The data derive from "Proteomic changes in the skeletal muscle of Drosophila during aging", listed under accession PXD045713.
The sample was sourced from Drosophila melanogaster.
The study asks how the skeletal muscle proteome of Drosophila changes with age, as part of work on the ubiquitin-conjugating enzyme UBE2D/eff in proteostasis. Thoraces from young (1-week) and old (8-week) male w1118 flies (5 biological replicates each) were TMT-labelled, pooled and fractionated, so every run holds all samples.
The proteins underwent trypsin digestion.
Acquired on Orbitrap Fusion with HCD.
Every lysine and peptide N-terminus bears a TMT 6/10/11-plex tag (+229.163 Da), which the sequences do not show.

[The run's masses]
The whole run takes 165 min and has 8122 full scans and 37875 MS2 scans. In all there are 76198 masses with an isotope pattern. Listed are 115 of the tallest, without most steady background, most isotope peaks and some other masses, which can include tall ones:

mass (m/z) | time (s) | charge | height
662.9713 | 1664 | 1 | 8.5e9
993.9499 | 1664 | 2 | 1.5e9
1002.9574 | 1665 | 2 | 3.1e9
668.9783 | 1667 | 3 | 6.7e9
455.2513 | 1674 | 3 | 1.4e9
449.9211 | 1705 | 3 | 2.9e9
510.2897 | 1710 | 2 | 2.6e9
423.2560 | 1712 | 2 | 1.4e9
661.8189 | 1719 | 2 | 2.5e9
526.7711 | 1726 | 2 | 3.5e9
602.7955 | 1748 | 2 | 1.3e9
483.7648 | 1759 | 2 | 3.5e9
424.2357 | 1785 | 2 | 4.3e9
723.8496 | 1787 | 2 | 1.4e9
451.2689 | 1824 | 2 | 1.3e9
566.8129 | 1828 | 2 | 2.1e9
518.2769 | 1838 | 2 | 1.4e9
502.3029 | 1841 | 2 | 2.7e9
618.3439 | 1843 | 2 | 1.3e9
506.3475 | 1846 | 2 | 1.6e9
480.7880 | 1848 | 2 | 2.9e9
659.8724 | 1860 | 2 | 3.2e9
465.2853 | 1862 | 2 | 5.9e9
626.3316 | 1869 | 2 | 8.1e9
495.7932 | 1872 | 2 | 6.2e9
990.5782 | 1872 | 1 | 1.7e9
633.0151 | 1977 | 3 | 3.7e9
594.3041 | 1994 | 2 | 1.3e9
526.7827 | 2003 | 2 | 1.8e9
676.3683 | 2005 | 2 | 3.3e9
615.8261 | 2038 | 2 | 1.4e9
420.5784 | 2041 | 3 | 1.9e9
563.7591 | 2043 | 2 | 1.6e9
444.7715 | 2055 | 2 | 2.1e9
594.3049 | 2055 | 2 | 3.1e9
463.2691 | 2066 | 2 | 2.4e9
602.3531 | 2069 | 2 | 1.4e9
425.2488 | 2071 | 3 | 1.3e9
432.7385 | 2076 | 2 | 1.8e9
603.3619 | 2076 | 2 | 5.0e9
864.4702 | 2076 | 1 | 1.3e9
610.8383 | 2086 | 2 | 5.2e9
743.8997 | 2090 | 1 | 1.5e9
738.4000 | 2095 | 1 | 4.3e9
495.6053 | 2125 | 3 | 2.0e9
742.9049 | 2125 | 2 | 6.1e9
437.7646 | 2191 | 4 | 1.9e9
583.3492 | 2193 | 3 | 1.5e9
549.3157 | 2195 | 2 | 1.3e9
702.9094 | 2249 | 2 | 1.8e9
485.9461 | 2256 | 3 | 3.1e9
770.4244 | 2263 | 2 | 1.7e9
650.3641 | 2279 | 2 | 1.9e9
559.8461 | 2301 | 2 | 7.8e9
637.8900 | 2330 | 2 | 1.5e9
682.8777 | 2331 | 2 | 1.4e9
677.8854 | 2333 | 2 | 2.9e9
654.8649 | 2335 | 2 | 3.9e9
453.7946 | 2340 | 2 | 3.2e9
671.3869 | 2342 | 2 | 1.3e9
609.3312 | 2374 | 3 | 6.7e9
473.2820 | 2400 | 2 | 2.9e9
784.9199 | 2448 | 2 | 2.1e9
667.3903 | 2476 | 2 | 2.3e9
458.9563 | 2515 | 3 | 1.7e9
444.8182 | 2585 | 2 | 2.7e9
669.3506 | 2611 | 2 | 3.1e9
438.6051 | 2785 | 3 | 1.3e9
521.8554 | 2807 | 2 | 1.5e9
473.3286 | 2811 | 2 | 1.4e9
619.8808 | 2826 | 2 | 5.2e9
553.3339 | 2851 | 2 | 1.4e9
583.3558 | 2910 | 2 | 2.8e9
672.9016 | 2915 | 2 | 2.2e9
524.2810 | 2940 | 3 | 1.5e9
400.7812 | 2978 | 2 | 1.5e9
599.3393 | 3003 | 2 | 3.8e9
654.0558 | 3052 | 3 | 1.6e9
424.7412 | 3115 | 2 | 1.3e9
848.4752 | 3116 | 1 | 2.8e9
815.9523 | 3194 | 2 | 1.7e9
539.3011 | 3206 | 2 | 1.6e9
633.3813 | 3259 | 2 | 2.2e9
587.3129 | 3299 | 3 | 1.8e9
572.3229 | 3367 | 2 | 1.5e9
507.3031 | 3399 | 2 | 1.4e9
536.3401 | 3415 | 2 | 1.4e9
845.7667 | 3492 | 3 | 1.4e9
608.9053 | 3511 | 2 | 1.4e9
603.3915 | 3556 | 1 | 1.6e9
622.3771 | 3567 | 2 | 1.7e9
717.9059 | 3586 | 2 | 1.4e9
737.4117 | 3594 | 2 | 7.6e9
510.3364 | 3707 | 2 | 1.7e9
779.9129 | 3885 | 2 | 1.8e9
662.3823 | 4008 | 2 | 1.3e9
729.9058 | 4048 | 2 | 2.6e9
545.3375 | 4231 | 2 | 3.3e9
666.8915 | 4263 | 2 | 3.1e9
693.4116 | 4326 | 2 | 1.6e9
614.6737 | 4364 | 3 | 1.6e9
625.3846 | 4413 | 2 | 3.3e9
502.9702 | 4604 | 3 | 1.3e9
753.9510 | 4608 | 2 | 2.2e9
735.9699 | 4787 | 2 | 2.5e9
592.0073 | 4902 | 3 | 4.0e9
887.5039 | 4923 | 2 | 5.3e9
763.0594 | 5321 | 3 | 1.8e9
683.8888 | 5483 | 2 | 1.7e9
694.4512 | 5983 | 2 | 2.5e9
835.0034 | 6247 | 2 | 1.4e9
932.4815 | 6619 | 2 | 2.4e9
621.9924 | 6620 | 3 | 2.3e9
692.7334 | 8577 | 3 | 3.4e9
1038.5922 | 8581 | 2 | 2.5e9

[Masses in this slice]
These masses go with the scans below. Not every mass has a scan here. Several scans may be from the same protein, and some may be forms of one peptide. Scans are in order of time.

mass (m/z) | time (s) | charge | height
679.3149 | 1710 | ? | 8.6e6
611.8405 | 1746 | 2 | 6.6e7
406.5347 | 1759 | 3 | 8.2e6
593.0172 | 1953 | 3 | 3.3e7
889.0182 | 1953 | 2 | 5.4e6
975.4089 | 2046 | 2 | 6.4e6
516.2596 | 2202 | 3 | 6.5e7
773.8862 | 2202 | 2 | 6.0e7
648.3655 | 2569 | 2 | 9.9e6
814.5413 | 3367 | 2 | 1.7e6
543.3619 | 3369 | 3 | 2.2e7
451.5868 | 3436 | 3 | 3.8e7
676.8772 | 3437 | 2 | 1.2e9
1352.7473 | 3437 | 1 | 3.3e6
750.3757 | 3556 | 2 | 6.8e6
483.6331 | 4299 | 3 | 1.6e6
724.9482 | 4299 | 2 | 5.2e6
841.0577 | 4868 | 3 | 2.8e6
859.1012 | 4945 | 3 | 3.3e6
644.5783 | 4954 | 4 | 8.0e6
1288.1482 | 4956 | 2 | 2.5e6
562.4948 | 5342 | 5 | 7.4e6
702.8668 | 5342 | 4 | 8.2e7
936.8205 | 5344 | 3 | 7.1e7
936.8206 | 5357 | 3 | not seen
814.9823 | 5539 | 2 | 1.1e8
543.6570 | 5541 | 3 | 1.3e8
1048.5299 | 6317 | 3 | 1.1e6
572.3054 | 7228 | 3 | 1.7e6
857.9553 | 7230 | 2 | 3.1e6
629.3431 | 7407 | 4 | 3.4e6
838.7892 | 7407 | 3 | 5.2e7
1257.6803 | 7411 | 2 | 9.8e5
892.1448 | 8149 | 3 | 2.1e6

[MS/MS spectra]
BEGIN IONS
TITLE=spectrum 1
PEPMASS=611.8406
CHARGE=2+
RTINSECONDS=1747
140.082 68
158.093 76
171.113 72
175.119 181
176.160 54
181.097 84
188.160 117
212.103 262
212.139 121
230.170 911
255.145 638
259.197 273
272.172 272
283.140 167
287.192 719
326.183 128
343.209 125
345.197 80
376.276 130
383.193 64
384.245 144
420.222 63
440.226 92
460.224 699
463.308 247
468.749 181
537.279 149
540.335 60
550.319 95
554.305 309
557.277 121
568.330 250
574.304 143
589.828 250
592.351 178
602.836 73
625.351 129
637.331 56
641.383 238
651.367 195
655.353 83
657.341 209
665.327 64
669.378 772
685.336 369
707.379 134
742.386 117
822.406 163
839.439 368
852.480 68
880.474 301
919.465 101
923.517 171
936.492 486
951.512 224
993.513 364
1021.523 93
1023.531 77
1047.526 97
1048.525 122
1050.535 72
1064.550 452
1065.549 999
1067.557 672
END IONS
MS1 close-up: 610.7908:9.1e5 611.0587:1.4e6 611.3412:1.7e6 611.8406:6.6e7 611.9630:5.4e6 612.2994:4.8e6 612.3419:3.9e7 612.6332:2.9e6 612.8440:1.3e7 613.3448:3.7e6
Candidate: GPPSTPNAPR
Match probability: 0.99
Identified fragments: 158.093: y1-NH3, 175.119: y1, 212.103: int PN, 230.170: whole tag, 255.145: y2-NH3, 259.197: a1, 272.172: y2, 283.140: int PNA, 287.192: b1, 326.183: y3-NH3, 343.209: y3, 383.193: int PPST, 384.245: b2, 420.222: y8++, 440.226: y4-NH3, 468.749: y9++, 537.279: y5-NH3, 540.335: a4, 550.319: b4-H2O, 554.305: y5, 568.330: b4, 602.836: precursor-H2O++, 641.383: a5, 651.367: b5-H2O, 655.353: y6, 669.378: b5, 742.386: y7, 822.406: y8-NH3, 839.439: y8, 852.480: a7, 880.474: b7, 919.465: y9-NH3, 923.517: a8, 936.492: y9, 951.512: b8
Looks chimeric with: DDPQPTEDDESK (3+), giving 376.276: y1, 460.224: b2, 463.308: y2, 557.277: b3, 592.351: y3, 685.336: b4, 707.379: y4

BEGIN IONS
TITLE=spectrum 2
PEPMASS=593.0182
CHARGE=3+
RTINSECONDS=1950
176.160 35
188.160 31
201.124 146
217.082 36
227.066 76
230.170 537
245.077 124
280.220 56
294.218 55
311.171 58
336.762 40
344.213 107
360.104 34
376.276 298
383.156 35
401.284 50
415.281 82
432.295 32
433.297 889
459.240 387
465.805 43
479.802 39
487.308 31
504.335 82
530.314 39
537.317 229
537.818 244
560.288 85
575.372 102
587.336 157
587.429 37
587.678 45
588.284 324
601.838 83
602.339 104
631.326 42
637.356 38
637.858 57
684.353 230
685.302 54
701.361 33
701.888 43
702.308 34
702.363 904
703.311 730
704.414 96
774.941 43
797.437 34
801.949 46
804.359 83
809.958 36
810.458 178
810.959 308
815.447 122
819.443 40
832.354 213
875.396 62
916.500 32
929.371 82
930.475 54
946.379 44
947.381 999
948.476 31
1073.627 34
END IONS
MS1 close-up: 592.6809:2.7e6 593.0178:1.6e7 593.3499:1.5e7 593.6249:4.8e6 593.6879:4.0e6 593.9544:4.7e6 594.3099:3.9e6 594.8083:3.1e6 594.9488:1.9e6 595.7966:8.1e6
Candidate: KLEEDEAQK
Match probability: 0.90
Identified fragments: 230.170: whole tag, 294.218: b1++, 376.276: y1, 415.281: b3++, 479.802: b4++, 487.308: y2-NH3, 504.335: y2, 537.317: b5++, 537.818: b5++ isotope, 575.372: y3, 587.336: precursor-NH3+++, 587.429: b1, 601.838: b6++, 602.339: b6++ isotope, 637.356: b7++, 637.858: b7++ isotope, 704.414: y4, 819.443: y5, 930.475: y6-H2O, 948.476: y6, 1073.627: b5

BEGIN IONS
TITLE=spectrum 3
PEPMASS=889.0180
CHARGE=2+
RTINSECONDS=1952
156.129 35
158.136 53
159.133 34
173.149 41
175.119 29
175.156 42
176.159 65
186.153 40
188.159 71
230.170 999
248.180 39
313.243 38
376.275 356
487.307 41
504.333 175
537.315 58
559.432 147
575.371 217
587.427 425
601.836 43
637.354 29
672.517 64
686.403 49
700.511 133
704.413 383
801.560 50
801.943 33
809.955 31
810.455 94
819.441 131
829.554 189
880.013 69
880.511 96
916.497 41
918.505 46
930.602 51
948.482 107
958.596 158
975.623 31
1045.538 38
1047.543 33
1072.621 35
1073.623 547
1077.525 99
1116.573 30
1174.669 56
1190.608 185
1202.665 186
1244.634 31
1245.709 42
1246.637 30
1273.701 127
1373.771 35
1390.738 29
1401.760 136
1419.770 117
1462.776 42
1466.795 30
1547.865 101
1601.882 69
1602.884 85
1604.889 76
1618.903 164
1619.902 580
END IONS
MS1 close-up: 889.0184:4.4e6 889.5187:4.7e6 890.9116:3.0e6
Same neutral mass as scan 2, in a different charge state and at about the same time. The peaks in common include scan 2's b6++, b7++, y1, y2, y3, y4, y5 and y6.
Candidate: KLEEDEAQK
Match probability: 0.99
Identified fragments: 230.170: whole tag, 376.275: y1, 487.307: y2-NH3, 504.333: y2, 537.315: b5++, 559.432: a1, 575.371: y3, 587.427: b1, 601.836: b6++, 637.354: b7++, 672.517: a2, 686.403: y4-H2O, 700.511: b2, 704.413: y4, 801.560: a3, 819.441: y5, 829.554: b3, 880.013: precursor-H2O++, 880.511: precursor-NH3++, 930.602: a4, 948.482: y6, 958.596: b4, 1073.623: b5, 1077.525: y7, 1174.669: a6, 1190.608: y8, 1202.665: b6, 1245.709: a7, 1273.701: b7, 1373.771: a8, 1401.760: b8

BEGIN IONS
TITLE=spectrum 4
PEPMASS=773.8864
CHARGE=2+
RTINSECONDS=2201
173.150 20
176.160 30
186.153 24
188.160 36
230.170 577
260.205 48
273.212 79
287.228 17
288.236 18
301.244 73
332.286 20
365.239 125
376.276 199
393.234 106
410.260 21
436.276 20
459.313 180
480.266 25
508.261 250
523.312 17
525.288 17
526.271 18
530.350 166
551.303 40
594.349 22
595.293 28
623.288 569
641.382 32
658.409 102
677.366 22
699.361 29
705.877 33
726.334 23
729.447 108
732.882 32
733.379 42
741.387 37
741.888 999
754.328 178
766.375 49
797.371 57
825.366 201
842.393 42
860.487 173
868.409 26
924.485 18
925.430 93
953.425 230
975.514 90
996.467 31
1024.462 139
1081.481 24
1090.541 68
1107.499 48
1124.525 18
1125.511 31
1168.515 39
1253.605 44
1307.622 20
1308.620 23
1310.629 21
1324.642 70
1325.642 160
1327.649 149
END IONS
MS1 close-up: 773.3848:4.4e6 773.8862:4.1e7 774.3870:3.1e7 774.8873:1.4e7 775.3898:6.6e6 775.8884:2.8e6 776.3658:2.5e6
Candidate: YDDMAQAM[Oxidation]K
Match probability: 0.99
Identified fragments: 230.170: whole tag, 365.239: a1, 376.276: y1, 393.234: b1, 459.313: y2-CH4SO, 480.266: a2, 508.261: b2, 523.312: y2, 530.350: y3-CH4SO, 594.349: y3, 595.293: a3, 623.288: b3, 658.409: y4-CH4SO, 726.334: a4, 729.447: y5-CH4SO, 741.888: precursor-CH4SO++, 754.328: b4, 797.371: a5, 825.366: b5, 860.487: y6-CH4SO, 924.485: y6, 925.430: a6, 953.425: b6, 975.514: y7-CH4SO, 996.467: a7, 1024.462: b7, 1090.541: y8-CH4SO, 1107.499: b8-CH4SO

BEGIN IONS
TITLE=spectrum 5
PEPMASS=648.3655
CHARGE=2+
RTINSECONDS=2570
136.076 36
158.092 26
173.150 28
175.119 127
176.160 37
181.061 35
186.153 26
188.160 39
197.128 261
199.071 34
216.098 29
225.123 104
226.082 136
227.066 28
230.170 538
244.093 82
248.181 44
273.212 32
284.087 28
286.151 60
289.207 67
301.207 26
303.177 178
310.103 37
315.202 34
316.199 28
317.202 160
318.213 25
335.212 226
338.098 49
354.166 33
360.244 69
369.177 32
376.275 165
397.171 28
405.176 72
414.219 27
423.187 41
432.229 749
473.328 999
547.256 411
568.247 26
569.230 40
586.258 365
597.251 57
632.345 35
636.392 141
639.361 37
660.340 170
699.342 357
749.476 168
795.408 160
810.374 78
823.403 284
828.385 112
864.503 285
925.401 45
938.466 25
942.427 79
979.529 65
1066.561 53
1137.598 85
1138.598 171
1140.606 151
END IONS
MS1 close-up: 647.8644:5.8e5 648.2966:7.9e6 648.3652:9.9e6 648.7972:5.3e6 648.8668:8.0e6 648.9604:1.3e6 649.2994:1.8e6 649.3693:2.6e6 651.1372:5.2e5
Candidate: SDDLYPK
Match probability: 0.99
Identified fragments: 136.076: Imm-Y, 230.170: whole tag, 289.207: a1, 317.202: b1, 376.275: y1, 414.219: b2-H2O, 432.229: b2, 473.328: y2, 547.256: b3, 632.345: a4, 636.392: y3, 639.361: precursor-H2O++, 660.340: b4, 749.476: y4, 795.408: a5, 823.403: b5, 864.503: y5, 979.529: y6

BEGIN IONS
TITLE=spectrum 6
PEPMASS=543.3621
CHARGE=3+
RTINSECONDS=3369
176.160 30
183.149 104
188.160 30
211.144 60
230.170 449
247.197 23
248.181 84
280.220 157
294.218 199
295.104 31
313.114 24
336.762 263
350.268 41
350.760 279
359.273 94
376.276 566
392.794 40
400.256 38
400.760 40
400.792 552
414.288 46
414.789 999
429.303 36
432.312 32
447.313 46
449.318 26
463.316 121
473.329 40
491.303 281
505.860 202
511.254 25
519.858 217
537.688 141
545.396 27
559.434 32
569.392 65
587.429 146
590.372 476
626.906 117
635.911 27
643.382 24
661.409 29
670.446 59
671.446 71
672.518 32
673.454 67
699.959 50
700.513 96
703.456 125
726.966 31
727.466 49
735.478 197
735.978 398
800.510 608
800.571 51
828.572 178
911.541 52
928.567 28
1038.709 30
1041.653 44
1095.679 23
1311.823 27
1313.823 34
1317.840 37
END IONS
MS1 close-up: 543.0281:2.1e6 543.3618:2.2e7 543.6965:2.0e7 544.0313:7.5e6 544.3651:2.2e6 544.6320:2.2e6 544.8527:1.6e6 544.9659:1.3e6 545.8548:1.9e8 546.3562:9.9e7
Candidate: KLQPIVDK
Match probability: 0.99
Identified fragments: 183.149: int PI-CO, 211.144: int PI, 230.170: whole tag, 294.218: b1++, 350.760: b2++, 376.276: y1, 400.760: y5++, 414.789: b3++, 463.316: b4++, 491.303: y2, 519.858: b5++, 537.688: precursor-NH3+++, 559.434: a1, 569.392: b6++, 587.429: b1, 590.372: y3, 626.906: b7++, 672.518: a2, 700.513: b2, 703.456: y4, 800.510: y5, 800.571: a3, 828.572: b3, 911.541: y6-NH3, 928.567: y6, 1038.709: b5, 1041.653: y7

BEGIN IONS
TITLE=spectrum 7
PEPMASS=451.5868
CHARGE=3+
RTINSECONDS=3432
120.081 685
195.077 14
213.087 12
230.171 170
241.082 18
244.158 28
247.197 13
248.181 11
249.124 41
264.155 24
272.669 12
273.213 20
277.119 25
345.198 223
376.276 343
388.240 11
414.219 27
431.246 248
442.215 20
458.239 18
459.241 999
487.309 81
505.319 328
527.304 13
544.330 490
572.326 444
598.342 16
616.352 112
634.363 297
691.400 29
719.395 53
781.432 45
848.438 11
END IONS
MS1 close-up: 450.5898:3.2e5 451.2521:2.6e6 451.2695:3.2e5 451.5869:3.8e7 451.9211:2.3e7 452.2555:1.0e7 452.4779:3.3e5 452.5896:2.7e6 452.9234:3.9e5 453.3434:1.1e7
Candidate: DNIFEEK
Match probability: 0.99
Identified fragments: 120.081: Imm-F, 230.171: whole tag, 244.158: y2-H2O++, 249.124: int FE-CO, 277.119: int FE, 345.198: b1, 376.276: y1, 431.246: a2, 442.215: b2-NH3, 459.241: b2, 487.309: y2-H2O, 505.319: y2, 544.330: a3, 572.326: b3, 616.352: y3-H2O, 634.363: y3, 691.400: a4, 719.395: b4, 781.432: y4, 848.438: b5

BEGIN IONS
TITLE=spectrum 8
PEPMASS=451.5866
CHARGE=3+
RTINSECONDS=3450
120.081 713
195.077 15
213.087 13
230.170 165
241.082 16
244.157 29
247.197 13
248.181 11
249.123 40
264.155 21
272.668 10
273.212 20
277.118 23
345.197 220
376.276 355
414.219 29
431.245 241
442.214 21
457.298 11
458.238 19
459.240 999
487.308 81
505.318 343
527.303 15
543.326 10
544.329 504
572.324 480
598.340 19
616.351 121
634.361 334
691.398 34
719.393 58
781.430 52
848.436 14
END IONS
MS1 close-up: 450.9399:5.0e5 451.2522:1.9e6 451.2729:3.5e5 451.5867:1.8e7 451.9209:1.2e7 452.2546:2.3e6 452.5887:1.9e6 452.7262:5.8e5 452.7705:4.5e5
Same precursor as scan 7 and at about the same time. Recurring here: that scan's b2, b3, b4, b5, y1, y2, y3 and y4.
Candidate: DNIFEEK
Match probability: 0.99
Identified fragments: 120.081: Imm-F, 230.170: whole tag, 244.157: y2-H2O++, 249.123: int FE-CO, 277.118: int FE, 345.197: b1, 376.276: y1, 431.245: a2, 442.214: b2-NH3, 459.240: b2, 487.308: y2-H2O, 505.318: y2, 544.329: a3, 572.324: b3, 616.351: y3-H2O, 634.361: y3, 691.398: a4, 719.393: b4, 781.430: y4, 848.436: b5

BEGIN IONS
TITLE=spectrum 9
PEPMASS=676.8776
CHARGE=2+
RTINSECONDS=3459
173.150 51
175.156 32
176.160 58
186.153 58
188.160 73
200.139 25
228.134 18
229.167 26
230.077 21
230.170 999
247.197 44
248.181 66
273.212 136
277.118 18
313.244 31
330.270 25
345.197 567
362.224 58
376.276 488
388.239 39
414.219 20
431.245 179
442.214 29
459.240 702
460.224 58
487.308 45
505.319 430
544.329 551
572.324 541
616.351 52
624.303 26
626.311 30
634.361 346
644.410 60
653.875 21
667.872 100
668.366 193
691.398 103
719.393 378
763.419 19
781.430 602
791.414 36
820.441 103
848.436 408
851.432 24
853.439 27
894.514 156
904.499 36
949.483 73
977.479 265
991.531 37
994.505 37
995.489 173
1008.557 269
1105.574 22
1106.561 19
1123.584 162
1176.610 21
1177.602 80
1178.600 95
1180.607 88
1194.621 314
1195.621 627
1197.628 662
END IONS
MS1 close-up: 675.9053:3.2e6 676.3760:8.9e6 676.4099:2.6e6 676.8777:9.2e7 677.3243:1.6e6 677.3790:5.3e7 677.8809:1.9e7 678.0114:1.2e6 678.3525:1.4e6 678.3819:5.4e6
Same neutral mass as scan 7, in a different charge state and at about the same time. Shared peaks include that scan's b2, b3, b4, b5, y1, y2, y3 and y4.
Candidate: DNIFEEK
Match probability: 0.99
Identified fragments: 200.139: int NI-CO, 228.134: int NI, 230.170: whole tag, 277.118: int FE, 345.197: b1, 376.276: y1, 431.245: a2, 442.214: b2-NH3, 459.240: b2, 487.308: y2-H2O, 505.319: y2, 544.329: a3, 572.324: b3, 616.351: y3-H2O, 634.361: y3, 667.872: precursor-H2O++, 668.366: precursor-NH3++, 691.398: a4, 719.393: b4, 763.419: y4-H2O, 781.430: y4, 820.441: a5, 848.436: b5, 894.514: y5, 949.483: a6, 977.479: b6, 991.531: y6-NH3, 1008.557: y6

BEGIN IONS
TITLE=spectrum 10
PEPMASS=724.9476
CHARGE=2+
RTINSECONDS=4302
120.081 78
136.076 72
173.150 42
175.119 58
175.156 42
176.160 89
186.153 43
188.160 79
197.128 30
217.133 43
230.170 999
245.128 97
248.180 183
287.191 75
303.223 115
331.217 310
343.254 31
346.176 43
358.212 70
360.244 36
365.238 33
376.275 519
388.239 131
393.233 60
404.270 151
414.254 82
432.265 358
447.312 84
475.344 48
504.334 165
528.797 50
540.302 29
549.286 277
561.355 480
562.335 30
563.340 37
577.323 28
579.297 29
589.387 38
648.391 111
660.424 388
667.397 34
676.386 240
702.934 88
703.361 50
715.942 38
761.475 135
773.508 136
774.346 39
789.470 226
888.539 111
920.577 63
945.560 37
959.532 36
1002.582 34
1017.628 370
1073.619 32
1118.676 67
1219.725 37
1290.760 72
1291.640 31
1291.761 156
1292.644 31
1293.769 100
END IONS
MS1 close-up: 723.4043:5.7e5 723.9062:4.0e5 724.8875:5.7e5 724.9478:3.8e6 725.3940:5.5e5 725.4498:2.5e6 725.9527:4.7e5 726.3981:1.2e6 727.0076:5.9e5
Candidate: TTPFIVGGAK
Match probability: 0.99
Identified fragments: 120.081: Imm-F, 217.133: int PF-CO, 230.170: whole tag, 245.128: int PF, 303.223: a1, 331.217: b1, 346.176: int TPF, 358.212: int PFI, 376.275: y1, 404.270: a2, 414.254: b2-H2O, 432.265: b2, 447.312: y2, 504.334: y3, 561.355: y4, 648.391: a4, 660.424: y5, 676.386: b4, 715.942: precursor-H2O++, 761.475: a5, 773.508: y6, 789.470: b5, 888.539: b6, 920.577: y7, 945.560: b7, 1002.582: b8, 1017.628: y8, 1073.619: b9, 1118.676: y9

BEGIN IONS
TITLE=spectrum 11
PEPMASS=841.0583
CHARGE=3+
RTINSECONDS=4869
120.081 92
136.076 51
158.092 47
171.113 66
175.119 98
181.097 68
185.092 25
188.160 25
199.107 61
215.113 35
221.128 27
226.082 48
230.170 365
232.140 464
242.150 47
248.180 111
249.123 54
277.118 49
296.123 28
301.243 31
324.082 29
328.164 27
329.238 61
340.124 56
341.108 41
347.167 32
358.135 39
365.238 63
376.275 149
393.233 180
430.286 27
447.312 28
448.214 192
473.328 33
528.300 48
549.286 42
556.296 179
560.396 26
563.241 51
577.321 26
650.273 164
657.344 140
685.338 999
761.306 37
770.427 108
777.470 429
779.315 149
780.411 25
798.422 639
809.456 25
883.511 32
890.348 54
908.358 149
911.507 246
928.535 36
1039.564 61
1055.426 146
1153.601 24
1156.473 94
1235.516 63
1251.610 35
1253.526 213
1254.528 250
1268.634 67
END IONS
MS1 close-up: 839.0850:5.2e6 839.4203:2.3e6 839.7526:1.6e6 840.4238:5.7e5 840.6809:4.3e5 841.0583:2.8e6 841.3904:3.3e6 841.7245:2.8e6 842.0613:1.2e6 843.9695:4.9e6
Candidate: YYEILQNDPTFEESDTDGR
Match probability: 0.99
Identified fragments: 120.081: Imm-F, 136.076: Imm-Y, 158.092: y1-NH3, 171.113: int PT-CO, 175.119: y1, 181.097: int PT-H2O, 199.107: int PT, 215.113: y2-NH3, 221.128: int TF-CO, 230.170: whole tag, 232.140: y2, 242.150: int LQ, 249.123: int TF, 277.118: int FE, 347.167: y3, 358.135: int QND, 365.238: a1, 393.233: b1, 448.214: y4, 528.300: a2, 556.296: b2, 563.241: y5, 650.273: y6, 657.344: a3, 685.338: b3, 761.306: y7-H2O, 770.427: a4, 779.315: y7, 780.411: b4-H2O, 798.422: b4, 883.511: a5, 890.348: y8-H2O, 908.358: y8, 911.507: b5, 1039.564: b6, 1055.426: y9, 1153.601: b7, 1156.473: y10, 1235.516: y11-H2O, 1251.610: b8-NH3, 1253.526: y11, 1254.528: y11 isotope, 1268.634: b8

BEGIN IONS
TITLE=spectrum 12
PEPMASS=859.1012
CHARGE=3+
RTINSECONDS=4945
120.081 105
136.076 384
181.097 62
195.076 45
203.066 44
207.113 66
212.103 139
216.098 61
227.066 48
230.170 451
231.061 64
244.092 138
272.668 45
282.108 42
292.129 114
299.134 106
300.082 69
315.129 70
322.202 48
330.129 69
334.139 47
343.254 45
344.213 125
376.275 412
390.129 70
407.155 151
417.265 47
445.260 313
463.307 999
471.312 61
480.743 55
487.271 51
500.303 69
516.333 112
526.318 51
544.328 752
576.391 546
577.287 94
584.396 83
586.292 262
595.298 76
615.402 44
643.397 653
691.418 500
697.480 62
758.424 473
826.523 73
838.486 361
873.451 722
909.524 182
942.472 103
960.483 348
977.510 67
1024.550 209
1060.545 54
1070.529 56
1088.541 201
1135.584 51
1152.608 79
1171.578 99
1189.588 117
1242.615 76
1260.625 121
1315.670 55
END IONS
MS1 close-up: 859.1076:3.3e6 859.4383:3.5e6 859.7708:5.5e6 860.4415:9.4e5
Candidate: NTVVDDSQTAYQDAFDISK
Match probability: 0.99
Identified fragments: 120.081: Imm-F, 136.076: Imm-Y, 203.066: int DS, 216.098: int SQ, 230.170: whole tag, 231.061: int DD, 244.092: int QD, 292.129: int YQ, 315.129: int QDA, 330.129: int VDD, 334.139: int DAF, 344.213: b1, 376.275: y1, 407.155: int YQD, 417.265: a2, 445.260: b2, 463.307: y2, 516.333: a3, 526.318: b3-H2O, 544.328: b3, 576.391: y3, 615.402: a4, 643.397: b4, 691.418: y4, 758.424: b5, 838.486: y5, 873.451: b6, 909.524: y6, 942.472: b7-H2O, 960.483: b7, 1024.550: y7, 1060.545: a8, 1070.529: b8-H2O, 1088.541: b8, 1135.584: y8-NH3, 1152.608: y8, 1171.578: b9-H2O, 1189.588: b9, 1242.615: b10-H2O, 1260.625: b10, 1315.670: y9

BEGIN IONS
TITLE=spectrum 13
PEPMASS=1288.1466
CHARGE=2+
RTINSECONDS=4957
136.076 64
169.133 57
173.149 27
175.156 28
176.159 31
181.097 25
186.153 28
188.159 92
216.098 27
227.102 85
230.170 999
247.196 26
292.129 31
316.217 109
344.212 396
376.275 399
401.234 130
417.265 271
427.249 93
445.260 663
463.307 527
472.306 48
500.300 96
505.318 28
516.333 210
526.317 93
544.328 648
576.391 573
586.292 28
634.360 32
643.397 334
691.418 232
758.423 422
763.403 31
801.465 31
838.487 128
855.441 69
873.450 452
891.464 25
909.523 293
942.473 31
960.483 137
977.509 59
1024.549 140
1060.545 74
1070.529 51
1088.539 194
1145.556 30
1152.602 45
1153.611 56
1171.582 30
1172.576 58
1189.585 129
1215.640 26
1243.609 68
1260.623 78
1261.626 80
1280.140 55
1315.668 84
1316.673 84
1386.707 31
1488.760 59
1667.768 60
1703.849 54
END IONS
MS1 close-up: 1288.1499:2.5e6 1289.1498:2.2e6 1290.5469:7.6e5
The same neutral mass as scan 12, in a different charge state and at about the same time. Shared peaks include that scan's y2, y3, y4, y5, y6, y7, y8 and y9.
Candidate: NTVVDDSQTAYQDAFDISK
Match probability: 0.99
Identified fragments: 136.076: Imm-Y, 216.098: int SQ, 230.170: whole tag, 292.129: int YQ, 316.217: a1, 344.212: b1, 376.275: y1, 417.265: a2, 427.249: b2-H2O, 445.260: b2, 463.307: y2, 516.333: a3, 526.317: b3-H2O, 544.328: b3, 576.391: y3, 643.397: b4, 691.418: y4, 758.423: b5, 838.487: y5, 855.441: b6-H2O, 873.450: b6, 909.523: y6, 942.473: b7-H2O, 960.483: b7, 1024.549: y7, 1060.545: a8, 1070.529: b8-H2O, 1088.539: b8, 1152.602: y8, 1153.611: y8 isotope, 1171.582: b9-H2O, 1189.585: b9, 1260.623: b10, 1261.626: b10 isotope, 1315.668: y9, 1316.673: y9 isotope, 1386.707: y10

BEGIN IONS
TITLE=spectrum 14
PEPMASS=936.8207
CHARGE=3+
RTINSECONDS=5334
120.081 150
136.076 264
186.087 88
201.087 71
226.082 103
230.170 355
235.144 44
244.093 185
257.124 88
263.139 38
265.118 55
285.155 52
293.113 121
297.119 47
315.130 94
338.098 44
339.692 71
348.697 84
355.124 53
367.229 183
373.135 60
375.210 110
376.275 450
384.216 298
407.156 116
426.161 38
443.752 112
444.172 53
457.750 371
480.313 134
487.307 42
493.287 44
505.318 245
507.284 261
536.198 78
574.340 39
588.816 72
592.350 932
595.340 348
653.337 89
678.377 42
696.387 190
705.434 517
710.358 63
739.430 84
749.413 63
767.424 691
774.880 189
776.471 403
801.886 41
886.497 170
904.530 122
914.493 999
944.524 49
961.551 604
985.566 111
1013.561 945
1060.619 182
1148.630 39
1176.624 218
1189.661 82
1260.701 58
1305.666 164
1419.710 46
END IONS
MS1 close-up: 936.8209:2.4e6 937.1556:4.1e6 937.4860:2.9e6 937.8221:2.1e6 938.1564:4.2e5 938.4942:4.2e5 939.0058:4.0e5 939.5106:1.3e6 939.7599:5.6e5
Candidate: HLDTAFVYENEAEVGQAISEK
Match probability: 0.99
Identified fragments: 120.081: Imm-F, 136.076: Imm-Y, 186.087: int GQ, 201.087: int EA, 226.082: int EN-H2O, 230.170: whole tag, 235.144: int VY-CO, 244.093: int EN, 257.124: int GQA, 263.139: int VY, 265.118: int YE-CO, 285.155: int VGQ, 293.113: int YE, 297.119: int NEA-H2O, 315.130: int NEA, 339.692: b4-H2O++, 348.697: b4++, 355.124: int ENE-H2O, 367.229: b1, 373.135: int ENE, 375.210: b5-H2O++, 376.275: y1, 384.216: b5++, 407.156: int YEN, 444.172: int ENEA, 457.750: b6++, 480.313: b2, 487.307: y2-H2O, 505.318: y2, 507.284: b7++, 536.198: int YENE, 574.340: y3-H2O, 588.816: b8++, 592.350: y3, 595.340: b3, 653.337: b9++, 678.377: b4-H2O, 696.387: b4, 705.434: y4, 710.358: b10++, 739.430: a5, 749.413: b5-H2O, 767.424: b5, 774.880: b11++, 776.471: y5, 801.886: b12-NH3++, 886.497: a6, 904.530: y6, 914.493: b6, 944.524: y7-NH3, 961.551: y7, 985.566: a7, 1013.561: b7, 1060.619: y8, 1148.630: a8, 1176.624: b8, 1189.661: y9, 1260.701: y10, 1305.666: b9, 1419.710: b10

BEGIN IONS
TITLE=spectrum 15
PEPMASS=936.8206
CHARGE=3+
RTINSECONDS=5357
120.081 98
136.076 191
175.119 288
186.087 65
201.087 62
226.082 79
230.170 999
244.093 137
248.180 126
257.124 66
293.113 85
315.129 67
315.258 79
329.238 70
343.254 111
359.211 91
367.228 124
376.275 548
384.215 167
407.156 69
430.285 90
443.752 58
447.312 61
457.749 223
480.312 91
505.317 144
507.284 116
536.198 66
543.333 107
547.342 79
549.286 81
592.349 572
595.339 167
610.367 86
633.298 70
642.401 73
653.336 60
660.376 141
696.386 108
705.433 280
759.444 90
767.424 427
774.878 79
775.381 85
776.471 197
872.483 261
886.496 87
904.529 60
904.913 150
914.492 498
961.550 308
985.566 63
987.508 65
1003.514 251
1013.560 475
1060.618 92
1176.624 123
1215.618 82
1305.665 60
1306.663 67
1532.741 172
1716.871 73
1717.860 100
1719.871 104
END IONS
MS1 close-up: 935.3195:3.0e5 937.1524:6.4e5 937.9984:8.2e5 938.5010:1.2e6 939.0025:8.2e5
The same precursor as scan 14 and at about the same time. The peaks in common include scan 14's y1, y2, y3, y4, y5, y6, y7 and y8.
Candidate: HLDTAFVYENEAEVGQAISEK
Match probability: 0.99
Identified fragments: 120.081: Imm-F, 136.076: Imm-Y, 186.087: int GQ, 201.087: int EA, 226.082: int EN-H2O, 230.170: whole tag, 244.093: int EN, 257.124: int GQA, 293.113: int YE, 315.129: int NEA, 367.228: b1, 376.275: y1, 384.215: b5++, 407.156: int YEN, 457.749: b6++, 480.312: b2, 505.317: y2, 507.284: b7++, 536.198: int YENE, 592.349: y3, 595.339: b3, 653.336: b9++, 696.386: b4, 705.433: y4, 759.444: y5-NH3, 767.424: b5, 774.878: b11++, 775.381: b11++ isotope, 776.471: y5, 886.496: a6, 904.529: y6, 914.492: b6, 961.550: y7, 985.566: a7, 1013.560: b7, 1060.618: y8, 1176.624: b8, 1305.665: b9, 1306.663: b9 isotope

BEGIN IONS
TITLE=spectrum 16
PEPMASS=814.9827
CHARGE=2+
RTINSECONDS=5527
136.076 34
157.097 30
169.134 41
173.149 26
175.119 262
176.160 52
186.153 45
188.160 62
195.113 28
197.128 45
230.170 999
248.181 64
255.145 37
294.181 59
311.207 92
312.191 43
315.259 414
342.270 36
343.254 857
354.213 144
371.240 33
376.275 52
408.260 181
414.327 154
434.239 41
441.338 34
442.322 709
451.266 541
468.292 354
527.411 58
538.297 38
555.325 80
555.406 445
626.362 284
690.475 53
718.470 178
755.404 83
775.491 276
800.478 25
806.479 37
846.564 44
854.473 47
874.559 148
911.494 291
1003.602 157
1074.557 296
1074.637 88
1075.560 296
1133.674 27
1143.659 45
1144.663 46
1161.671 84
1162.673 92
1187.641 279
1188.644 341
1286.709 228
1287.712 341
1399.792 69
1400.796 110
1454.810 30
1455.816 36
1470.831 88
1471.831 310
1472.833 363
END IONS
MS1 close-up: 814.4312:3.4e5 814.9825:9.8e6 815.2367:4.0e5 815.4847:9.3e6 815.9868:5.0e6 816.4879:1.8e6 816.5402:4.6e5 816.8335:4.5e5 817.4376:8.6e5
Candidate: LVLYGVEASPPVR
Match probability: 0.99
Identified fragments: 136.076: Imm-Y, 157.097: int GV, 169.134: int PV-CO, 175.119: y1, 195.113: int PP, 197.128: int PV, 230.170: whole tag, 294.181: int PPV, 315.259: a1, 343.254: b1, 354.213: y3-NH3, 371.240: y3, 414.327: a2, 442.322: b2, 451.266: y4-NH3, 468.292: y4, 527.411: a3, 538.297: y5-NH3, 555.325: y5, 555.406: b3, 626.362: y6, 690.475: a4, 718.470: b4, 755.404: y7, 775.491: b5, 846.564: a6, 854.473: y8, 874.559: b6, 911.494: y9, 1003.602: b7, 1074.557: y10, 1074.637: b8, 1075.560: y10 isotope, 1133.674: a9, 1143.659: b9-H2O, 1144.663: b9-H2O isotope, 1161.671: b9, 1162.673: b9 isotope, 1187.641: y11, 1188.644: y11 isotope, 1286.709: y12, 1287.712: y12 isotope

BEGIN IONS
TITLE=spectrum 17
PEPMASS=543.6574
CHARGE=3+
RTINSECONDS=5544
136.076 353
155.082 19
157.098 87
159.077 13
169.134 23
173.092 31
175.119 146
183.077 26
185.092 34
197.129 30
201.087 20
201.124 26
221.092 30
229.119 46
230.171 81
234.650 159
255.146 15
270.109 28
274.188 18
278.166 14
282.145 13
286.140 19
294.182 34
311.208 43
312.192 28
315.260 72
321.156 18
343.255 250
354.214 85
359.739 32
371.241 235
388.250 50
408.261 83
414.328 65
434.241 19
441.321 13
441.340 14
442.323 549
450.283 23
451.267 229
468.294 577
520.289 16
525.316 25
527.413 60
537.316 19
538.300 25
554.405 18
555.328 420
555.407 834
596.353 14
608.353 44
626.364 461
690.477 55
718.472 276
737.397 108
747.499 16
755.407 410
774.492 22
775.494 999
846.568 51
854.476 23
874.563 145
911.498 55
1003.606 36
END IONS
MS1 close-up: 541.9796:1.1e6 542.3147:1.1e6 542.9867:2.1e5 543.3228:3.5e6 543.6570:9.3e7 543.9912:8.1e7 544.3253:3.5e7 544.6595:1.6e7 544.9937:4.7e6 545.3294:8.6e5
Same neutral mass as scan 16, at another charge and at about the same time. The peaks in common include scan 16's y1, y3, y4, y5, y6, y7, y8 and y9.
Candidate: LVLYGVEASPPVR
Match probability: 0.99
Identified fragments: 136.076: Imm-Y, 157.098: int GV, 159.077: int AS, 169.134: int PV-CO, 173.092: int EA-CO, 175.119: y1, 183.077: int EA-H2O, 185.092: int SP, 197.129: int PV, 201.087: int EA, 201.124: int VE-CO, 221.092: int YG, 229.119: int VE, 230.171: whole tag, 234.650: y4++, 274.188: y2, 278.166: y5++, 282.145: int SPP, 286.140: int GVE, 294.182: int PPV, 315.260: a1, 343.255: b1, 354.214: y3-NH3, 371.241: y3, 414.328: a2, 442.323: b2, 450.283: y4-H2O, 451.267: y4-NH3, 468.294: y4, 527.413: a3, 537.316: y5-H2O, 538.300: y5-NH3, 555.328: y5, 555.407: b3, 608.353: y6-H2O, 626.364: y6, 690.477: a4, 718.472: b4, 737.397: y7-H2O, 747.499: a5, 755.407: y7, 775.494: b5, 846.568: a6, 854.476: y8, 874.563: b6, 911.498: y9, 1003.606: b7

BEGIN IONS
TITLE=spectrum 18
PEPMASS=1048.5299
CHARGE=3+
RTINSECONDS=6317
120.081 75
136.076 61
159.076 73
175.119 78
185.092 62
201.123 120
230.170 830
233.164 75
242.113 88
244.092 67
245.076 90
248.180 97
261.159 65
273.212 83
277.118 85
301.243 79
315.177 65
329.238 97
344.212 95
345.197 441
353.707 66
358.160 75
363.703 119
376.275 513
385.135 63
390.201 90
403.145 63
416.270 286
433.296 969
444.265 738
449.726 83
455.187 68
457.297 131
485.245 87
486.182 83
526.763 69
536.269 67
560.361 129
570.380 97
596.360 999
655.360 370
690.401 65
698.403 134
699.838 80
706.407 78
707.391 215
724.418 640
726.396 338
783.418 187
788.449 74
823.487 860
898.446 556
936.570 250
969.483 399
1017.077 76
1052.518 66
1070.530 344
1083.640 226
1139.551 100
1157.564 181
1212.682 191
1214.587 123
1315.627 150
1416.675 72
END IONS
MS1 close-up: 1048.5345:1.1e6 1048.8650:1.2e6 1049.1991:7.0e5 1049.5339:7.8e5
Candidate: DVPNAGDATSGTTGTEDIEFIVQYGK
Match probability: 0.99
Identified fragments: 120.081: Imm-F, 136.076: Imm-Y, 159.076: int GT, 230.170: whole tag, 233.164: int FI-CO, 244.092: int AGD, 245.076: int ED, 261.159: int FI, 277.118: int EF, 345.197: b1, 358.160: int EDI, 376.275: y1, 390.201: int IEF, 403.145: int GTED, 416.270: a2, 433.296: y2, 444.265: b2, 455.187: int PNAGD, 596.360: y3, 655.360: b4, 698.403: a5, 706.407: y4-H2O, 707.391: y4-NH3, 724.418: y4, 726.396: b5, 783.418: b6, 823.487: y5, 898.446: b7, 936.570: y6, 969.483: b8, 1052.518: b9-H2O, 1070.530: b9, 1083.640: y7, 1139.551: b10-H2O, 1157.564: b10, 1212.682: y8, 1214.587: b11, 1315.627: b12, 1416.675: b13

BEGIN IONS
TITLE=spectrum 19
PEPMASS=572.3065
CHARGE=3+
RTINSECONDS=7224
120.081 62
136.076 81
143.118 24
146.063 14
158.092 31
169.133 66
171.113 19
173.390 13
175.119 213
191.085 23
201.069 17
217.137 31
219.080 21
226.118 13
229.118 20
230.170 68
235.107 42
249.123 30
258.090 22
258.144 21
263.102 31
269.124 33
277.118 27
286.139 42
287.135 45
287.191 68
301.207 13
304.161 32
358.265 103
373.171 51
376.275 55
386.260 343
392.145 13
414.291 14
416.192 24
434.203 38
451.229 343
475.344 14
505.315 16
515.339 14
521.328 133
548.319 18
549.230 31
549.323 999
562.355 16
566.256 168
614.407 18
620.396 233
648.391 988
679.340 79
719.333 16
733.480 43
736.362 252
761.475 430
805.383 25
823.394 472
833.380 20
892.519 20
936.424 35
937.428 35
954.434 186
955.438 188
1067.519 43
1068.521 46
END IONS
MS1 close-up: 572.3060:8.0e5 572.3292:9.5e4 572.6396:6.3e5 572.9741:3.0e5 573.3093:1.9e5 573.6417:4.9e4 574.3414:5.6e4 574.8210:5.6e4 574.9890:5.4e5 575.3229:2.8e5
Candidate: GVYVLMSGLDFER
Match probability: 0.99
Identified fragments: 120.081: Imm-F, 136.076: Imm-Y, 143.118: int GL-CO, 158.092: y1-NH3, 171.113: int GL, 175.119: y1, 191.085: int MS-CO, 201.069: int MS-H2O, 219.080: int MS, 226.118: y3++, 229.118: int LD, 230.170: whole tag, 235.107: int DF-CO, 249.123: int FE-CO, 258.144: int SGL, 263.102: int DF, 277.118: int FE, 286.139: int GLD, 287.135: y2-NH3, 287.191: b1, 304.161: y2, 358.265: a2, 373.171: int SGLD, 386.260: b2, 392.145: int DFE, 434.203: y3-NH3, 451.229: y3, 521.328: a3, 549.230: y4-NH3, 549.323: b3, 566.256: y4, 620.396: a4, 648.391: b4, 679.340: y5, 719.333: y6-NH3, 733.480: a5, 736.362: y6, 761.475: b5, 805.383: y7-H2O, 823.394: y7, 892.519: b6, 936.424: y8-H2O, 937.428: y8-H2O isotope, 954.434: y8, 955.438: y8 isotope, 1067.519: y9, 1068.521: y9 isotope

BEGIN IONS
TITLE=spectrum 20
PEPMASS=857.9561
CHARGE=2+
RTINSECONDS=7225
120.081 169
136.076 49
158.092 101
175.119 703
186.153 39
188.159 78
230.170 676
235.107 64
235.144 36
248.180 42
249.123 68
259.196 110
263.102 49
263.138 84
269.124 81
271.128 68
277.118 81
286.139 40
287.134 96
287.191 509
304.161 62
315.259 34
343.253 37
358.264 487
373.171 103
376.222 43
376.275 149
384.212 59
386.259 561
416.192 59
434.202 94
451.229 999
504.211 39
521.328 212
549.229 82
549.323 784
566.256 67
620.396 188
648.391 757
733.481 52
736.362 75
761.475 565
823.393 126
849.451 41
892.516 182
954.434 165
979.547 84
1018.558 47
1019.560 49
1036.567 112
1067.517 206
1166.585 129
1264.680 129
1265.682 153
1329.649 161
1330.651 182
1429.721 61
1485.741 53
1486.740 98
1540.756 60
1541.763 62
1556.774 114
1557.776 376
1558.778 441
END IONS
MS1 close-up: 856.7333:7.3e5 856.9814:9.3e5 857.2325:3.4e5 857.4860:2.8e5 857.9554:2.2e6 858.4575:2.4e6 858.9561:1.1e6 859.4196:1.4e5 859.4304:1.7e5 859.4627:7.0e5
The same neutral mass as scan 19, at another charge and at about the same time. The peaks in common include that scan's y1, y2, y3, y4, y6, y7, y8 and y9.
Candidate: GVYVLMSGLDFER
Match probability: 0.99
Identified fragments: 120.081: Imm-F, 136.076: Imm-Y, 158.092: y1-NH3, 175.119: y1, 230.170: whole tag, 235.107: int DF-CO, 235.144: int VY-CO, 249.123: int FE-CO, 259.196: a1, 263.102: int DF, 263.138: int VY, 277.118: int FE, 286.139: int GLD, 287.134: y2-NH3, 287.191: b1, 304.161: y2, 358.264: a2, 373.171: int SGLD, 376.222: int YVL, 386.259: b2, 434.202: y3-NH3, 451.229: y3, 521.328: a3, 549.229: y4-NH3, 549.323: b3, 566.256: y4, 620.396: a4, 648.391: b4, 733.481: a5, 736.362: y6, 761.475: b5, 823.393: y7, 892.516: b6, 954.434: y8, 979.547: b7, 1018.558: b8-H2O, 1019.560: b8-H2O isotope, 1036.567: b8, 1067.517: y9, 1166.585: y10, 1264.680: b10, 1265.682: b10 isotope, 1329.649: y11, 1330.651: y11 isotope

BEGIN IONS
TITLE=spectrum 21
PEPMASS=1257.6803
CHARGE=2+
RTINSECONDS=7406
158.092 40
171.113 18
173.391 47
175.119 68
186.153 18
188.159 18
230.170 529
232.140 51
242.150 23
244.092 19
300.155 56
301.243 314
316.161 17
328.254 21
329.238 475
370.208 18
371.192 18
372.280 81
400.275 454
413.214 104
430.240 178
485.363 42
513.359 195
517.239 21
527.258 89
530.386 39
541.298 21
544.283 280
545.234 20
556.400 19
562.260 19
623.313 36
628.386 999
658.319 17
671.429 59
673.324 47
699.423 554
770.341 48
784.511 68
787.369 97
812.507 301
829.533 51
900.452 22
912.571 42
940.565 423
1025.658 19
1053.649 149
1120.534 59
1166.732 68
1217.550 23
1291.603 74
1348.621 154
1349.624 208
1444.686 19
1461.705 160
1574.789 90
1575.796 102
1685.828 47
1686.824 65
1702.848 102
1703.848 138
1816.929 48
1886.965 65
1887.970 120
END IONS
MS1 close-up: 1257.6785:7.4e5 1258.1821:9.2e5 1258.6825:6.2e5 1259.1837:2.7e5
Candidate: VALDAIQILGGNGYINENPTGR
Match probability: 0.99
Identified fragments: 158.092: y1-NH3, 171.113: int LG, 175.119: y1, 230.170: whole tag, 232.140: y2, 242.150: int IQ, 244.092: int NE, 300.155: int ALD, 301.243: a1, 316.161: y3-NH3, 329.238: b1, 371.192: int ALDA, 372.280: a2, 400.275: b2, 413.214: y4-NH3, 430.240: y4, 485.363: a3, 513.359: b3, 527.258: y5-NH3, 544.283: y5, 628.386: b4, 671.429: a5, 673.324: y6, 699.423: b5, 770.341: y7-NH3, 784.511: a6, 787.369: y7, 812.507: b6, 900.452: y8, 912.571: a7, 940.565: b7, 1025.658: a8, 1053.649: b8, 1120.534: y10, 1166.732: b9, 1217.550: y11-NH3, 1291.603: y12, 1348.621: y13, 1349.624: y13 isotope, 1444.686: y14-NH3, 1461.705: y14, 1574.789: y15, 1575.796: y15 isotope, 1685.828: y16-NH3, 1686.824: y16-NH3 isotope, 1702.848: y16, 1703.848: y16 isotope, 1886.965: y18, 1887.970: y18 isotope

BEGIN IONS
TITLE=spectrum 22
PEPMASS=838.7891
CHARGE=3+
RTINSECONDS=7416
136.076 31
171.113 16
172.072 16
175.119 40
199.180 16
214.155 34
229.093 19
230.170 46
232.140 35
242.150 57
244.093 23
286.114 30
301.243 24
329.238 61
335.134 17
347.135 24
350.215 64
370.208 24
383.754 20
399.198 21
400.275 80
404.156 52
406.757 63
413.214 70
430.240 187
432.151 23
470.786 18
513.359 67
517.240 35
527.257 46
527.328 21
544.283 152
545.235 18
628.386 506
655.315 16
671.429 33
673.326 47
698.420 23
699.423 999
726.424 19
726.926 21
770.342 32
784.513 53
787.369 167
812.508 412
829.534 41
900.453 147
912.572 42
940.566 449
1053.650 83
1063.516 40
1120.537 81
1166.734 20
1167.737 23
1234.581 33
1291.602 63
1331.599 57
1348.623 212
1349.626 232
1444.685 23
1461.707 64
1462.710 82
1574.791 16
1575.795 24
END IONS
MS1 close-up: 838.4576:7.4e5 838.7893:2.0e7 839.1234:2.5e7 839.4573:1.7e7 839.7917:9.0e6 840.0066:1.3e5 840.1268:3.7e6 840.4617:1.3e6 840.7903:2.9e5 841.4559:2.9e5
The same neutral mass as scan 21, at another charge and at about the same time. Shared peaks include that scan's y6, y7, y8, y10, y12, y13, y14 and y15.
Candidate: VALDAIQILGGNGYINENPTGR
Match probability: 0.99
Identified fragments: 136.076: Imm-Y, 171.113: int LG, 172.072: int GN, 175.119: y1, 214.155: int IQ-CO, 229.093: int GGN, 230.170: whole tag, 232.140: y2, 242.150: int IQ, 244.093: int NE, 286.114: int GGNG, 301.243: a1, 329.238: b1, 335.134: int NGY, 400.275: b2, 413.214: y4-NH3, 430.240: y4, 513.359: b3, 527.257: y5-NH3, 544.283: y5, 628.386: b4, 655.315: y6-H2O, 671.429: a5, 673.326: y6, 699.423: b5, 770.342: y7-NH3, 784.513: a6, 787.369: y7, 812.508: b6, 900.453: y8, 912.572: a7, 940.566: b7, 1053.650: b8, 1063.516: y9, 1120.537: y10, 1166.734: b9, 1167.737: b9 isotope, 1234.581: y11, 1291.602: y12, 1331.599: y13-NH3, 1348.623: y13, 1349.626: y13 isotope, 1444.685: y14-NH3, 1461.707: y14, 1462.710: y14 isotope, 1574.791: y15, 1575.795: y15 isotope

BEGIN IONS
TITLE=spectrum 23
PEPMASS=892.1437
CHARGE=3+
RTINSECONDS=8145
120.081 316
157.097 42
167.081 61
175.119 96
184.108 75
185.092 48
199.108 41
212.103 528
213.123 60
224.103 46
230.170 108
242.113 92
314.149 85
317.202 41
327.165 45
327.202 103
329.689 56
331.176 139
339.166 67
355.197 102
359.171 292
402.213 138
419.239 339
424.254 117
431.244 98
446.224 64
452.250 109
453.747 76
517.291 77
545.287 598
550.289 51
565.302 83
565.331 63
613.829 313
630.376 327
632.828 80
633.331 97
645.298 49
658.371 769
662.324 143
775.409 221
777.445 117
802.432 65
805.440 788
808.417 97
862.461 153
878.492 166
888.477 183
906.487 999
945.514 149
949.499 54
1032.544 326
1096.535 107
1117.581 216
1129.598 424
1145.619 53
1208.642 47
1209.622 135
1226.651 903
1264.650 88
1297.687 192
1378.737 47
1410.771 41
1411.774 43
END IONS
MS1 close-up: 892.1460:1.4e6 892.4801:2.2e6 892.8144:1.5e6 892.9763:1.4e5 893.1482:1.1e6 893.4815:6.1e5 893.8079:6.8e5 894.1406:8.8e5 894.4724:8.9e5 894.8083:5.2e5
Candidate: SNNIFTPNFLAPPSGIINEPFR
Match probability: 0.99
Identified fragments: 120.081: Imm-F, 157.097: int PS-CO, 167.081: int PS-H2O, 175.119: y1, 184.108: int PN-CO, 185.092: int PS, 199.108: int TP, 212.103: int PN, 224.103: int PSG-H2O, 230.170: whole tag, 242.113: int PSG, 317.202: b1, 339.166: int PPSG, 355.197: int PSGI, 359.171: int PNF, 402.213: y3-NH3, 419.239: y3, 431.244: b2, 452.250: int PPSGI, 517.291: a3, 545.287: b3, 565.302: y10++, 565.331: int PPSGII, 613.829: y11++, 630.376: a4, 645.298: y5-NH3, 658.371: b4, 662.324: y5, 775.409: y6, 777.445: a5, 805.440: b5, 878.492: a6, 906.487: b6, 945.514: y8, 1032.544: y9, 1117.581: b8, 1129.598: y10, 1208.642: y11-H2O, 1209.622: y11-NH3, 1226.651: y11, 1264.650: b9, 1297.687: y12, 1410.771: y13, 1411.774: y13 isotope

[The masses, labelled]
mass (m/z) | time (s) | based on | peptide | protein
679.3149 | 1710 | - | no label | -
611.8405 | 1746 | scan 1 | GPPSTPNAPR | eIF4G1
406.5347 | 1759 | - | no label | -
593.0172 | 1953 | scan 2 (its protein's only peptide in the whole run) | KLEEDEAQK | Dera (rests on one peptide)
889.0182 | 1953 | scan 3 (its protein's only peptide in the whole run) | KLEEDEAQK | Dera (rests on one peptide)
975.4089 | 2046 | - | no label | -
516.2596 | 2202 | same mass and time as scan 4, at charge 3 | YDDMAQAM[Oxidation]K | 14-3-3zeta
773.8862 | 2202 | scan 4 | YDDMAQAM[Oxidation]K | 14-3-3zeta
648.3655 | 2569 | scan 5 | SDDLYPK | GstE9-RA
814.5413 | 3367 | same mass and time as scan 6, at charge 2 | KLQPIVDK | eIF4G1
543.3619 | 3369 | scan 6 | KLQPIVDK | eIF4G1
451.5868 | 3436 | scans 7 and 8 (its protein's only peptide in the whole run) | DNIFEEK | Mic10b (rests on one peptide)
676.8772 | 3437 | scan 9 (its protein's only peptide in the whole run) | DNIFEEK | Mic10b (rests on one peptide)
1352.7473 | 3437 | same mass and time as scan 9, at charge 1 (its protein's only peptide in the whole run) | DNIFEEK | Mic10b (rests on one peptide)
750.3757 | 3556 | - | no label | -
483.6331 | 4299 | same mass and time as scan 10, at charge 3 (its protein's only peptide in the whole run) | TTPFIVGGAK | SP42 (rests on one peptide)
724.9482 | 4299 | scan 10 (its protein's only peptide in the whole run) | TTPFIVGGAK | SP42 (rests on one peptide)
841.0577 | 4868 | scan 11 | YYEILQNDPTFEESDTDGR | clone 2.45
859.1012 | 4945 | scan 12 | NTVVDDSQTAYQDAFDISK | 14-3-3zeta
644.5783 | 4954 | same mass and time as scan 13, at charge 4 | NTVVDDSQTAYQDAFDISK | 14-3-3zeta
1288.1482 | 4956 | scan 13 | NTVVDDSQTAYQDAFDISK | 14-3-3zeta
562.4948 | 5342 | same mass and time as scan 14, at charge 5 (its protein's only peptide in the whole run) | HLDTAFVYENEAEVGQAISEK | Ar4 (rests on one peptide)
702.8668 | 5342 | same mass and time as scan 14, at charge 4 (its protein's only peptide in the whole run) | HLDTAFVYENEAEVGQAISEK | Ar4 (rests on one peptide)
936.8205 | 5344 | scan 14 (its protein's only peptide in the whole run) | HLDTAFVYENEAEVGQAISEK | Ar4 (rests on one peptide)
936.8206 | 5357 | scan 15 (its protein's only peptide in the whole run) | HLDTAFVYENEAEVGQAISEK | Ar4 (rests on one peptide)
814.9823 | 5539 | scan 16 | LVLYGVEASPPVR | GstE9-RA
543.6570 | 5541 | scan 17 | LVLYGVEASPPVR | GstE9-RA
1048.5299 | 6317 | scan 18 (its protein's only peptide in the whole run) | DVPNAGDATSGTTGTEDIEFIVQYGK | Uncharacterized protein, isoform B (Q7KUK9) (rests on one peptide)
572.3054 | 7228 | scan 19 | GVYVLMSGLDFER | Ivd
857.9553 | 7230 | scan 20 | GVYVLMSGLDFER | Ivd
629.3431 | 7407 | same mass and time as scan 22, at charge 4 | VALDAIQILGGNGYINENPTGR | Ivd
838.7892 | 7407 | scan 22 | VALDAIQILGGNGYINENPTGR | Ivd
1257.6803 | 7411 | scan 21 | VALDAIQILGGNGYINENPTGR | Ivd
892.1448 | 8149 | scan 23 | SNNIFTPNFLAPPSGIINEPFR | clone 2.45

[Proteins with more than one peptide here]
- Scans 1 and 6: 2 peptides of Eukaryotic translation initiation factor 4G1, isoform B (eIF4G1, A8DZ29). These scans cover residues 303-312 and 1111-1118 of its 1919 residues.
- Scans 4, 12 and 13: 2 peptides of 14-3-3 protein zeta (14-3-3zeta, P29310). These scans cover residues 22-30 and 142-160 of its 248 residues.
- Scans 5, 16 and 17: 2 peptides of IP05783p (GstE9-RA, D8FT08). These scans cover residues 12-24 and 90-96 of its 229 residues.
- Scans 11 and 23: 2 peptides of Large proline-rich protein BAG6 (clone 2.45, B7Z0D3). These scans cover residues 371-389 and 443-464 of its 1346 residues.
- Scans 19, 20, 21 and 22: 2 peptides of Isovaleryl-CoA dehydrogenase, mitochondrial (Ivd, Q9VSL9). These scans cover residues 269-281 and 368-389 of its 420 residues.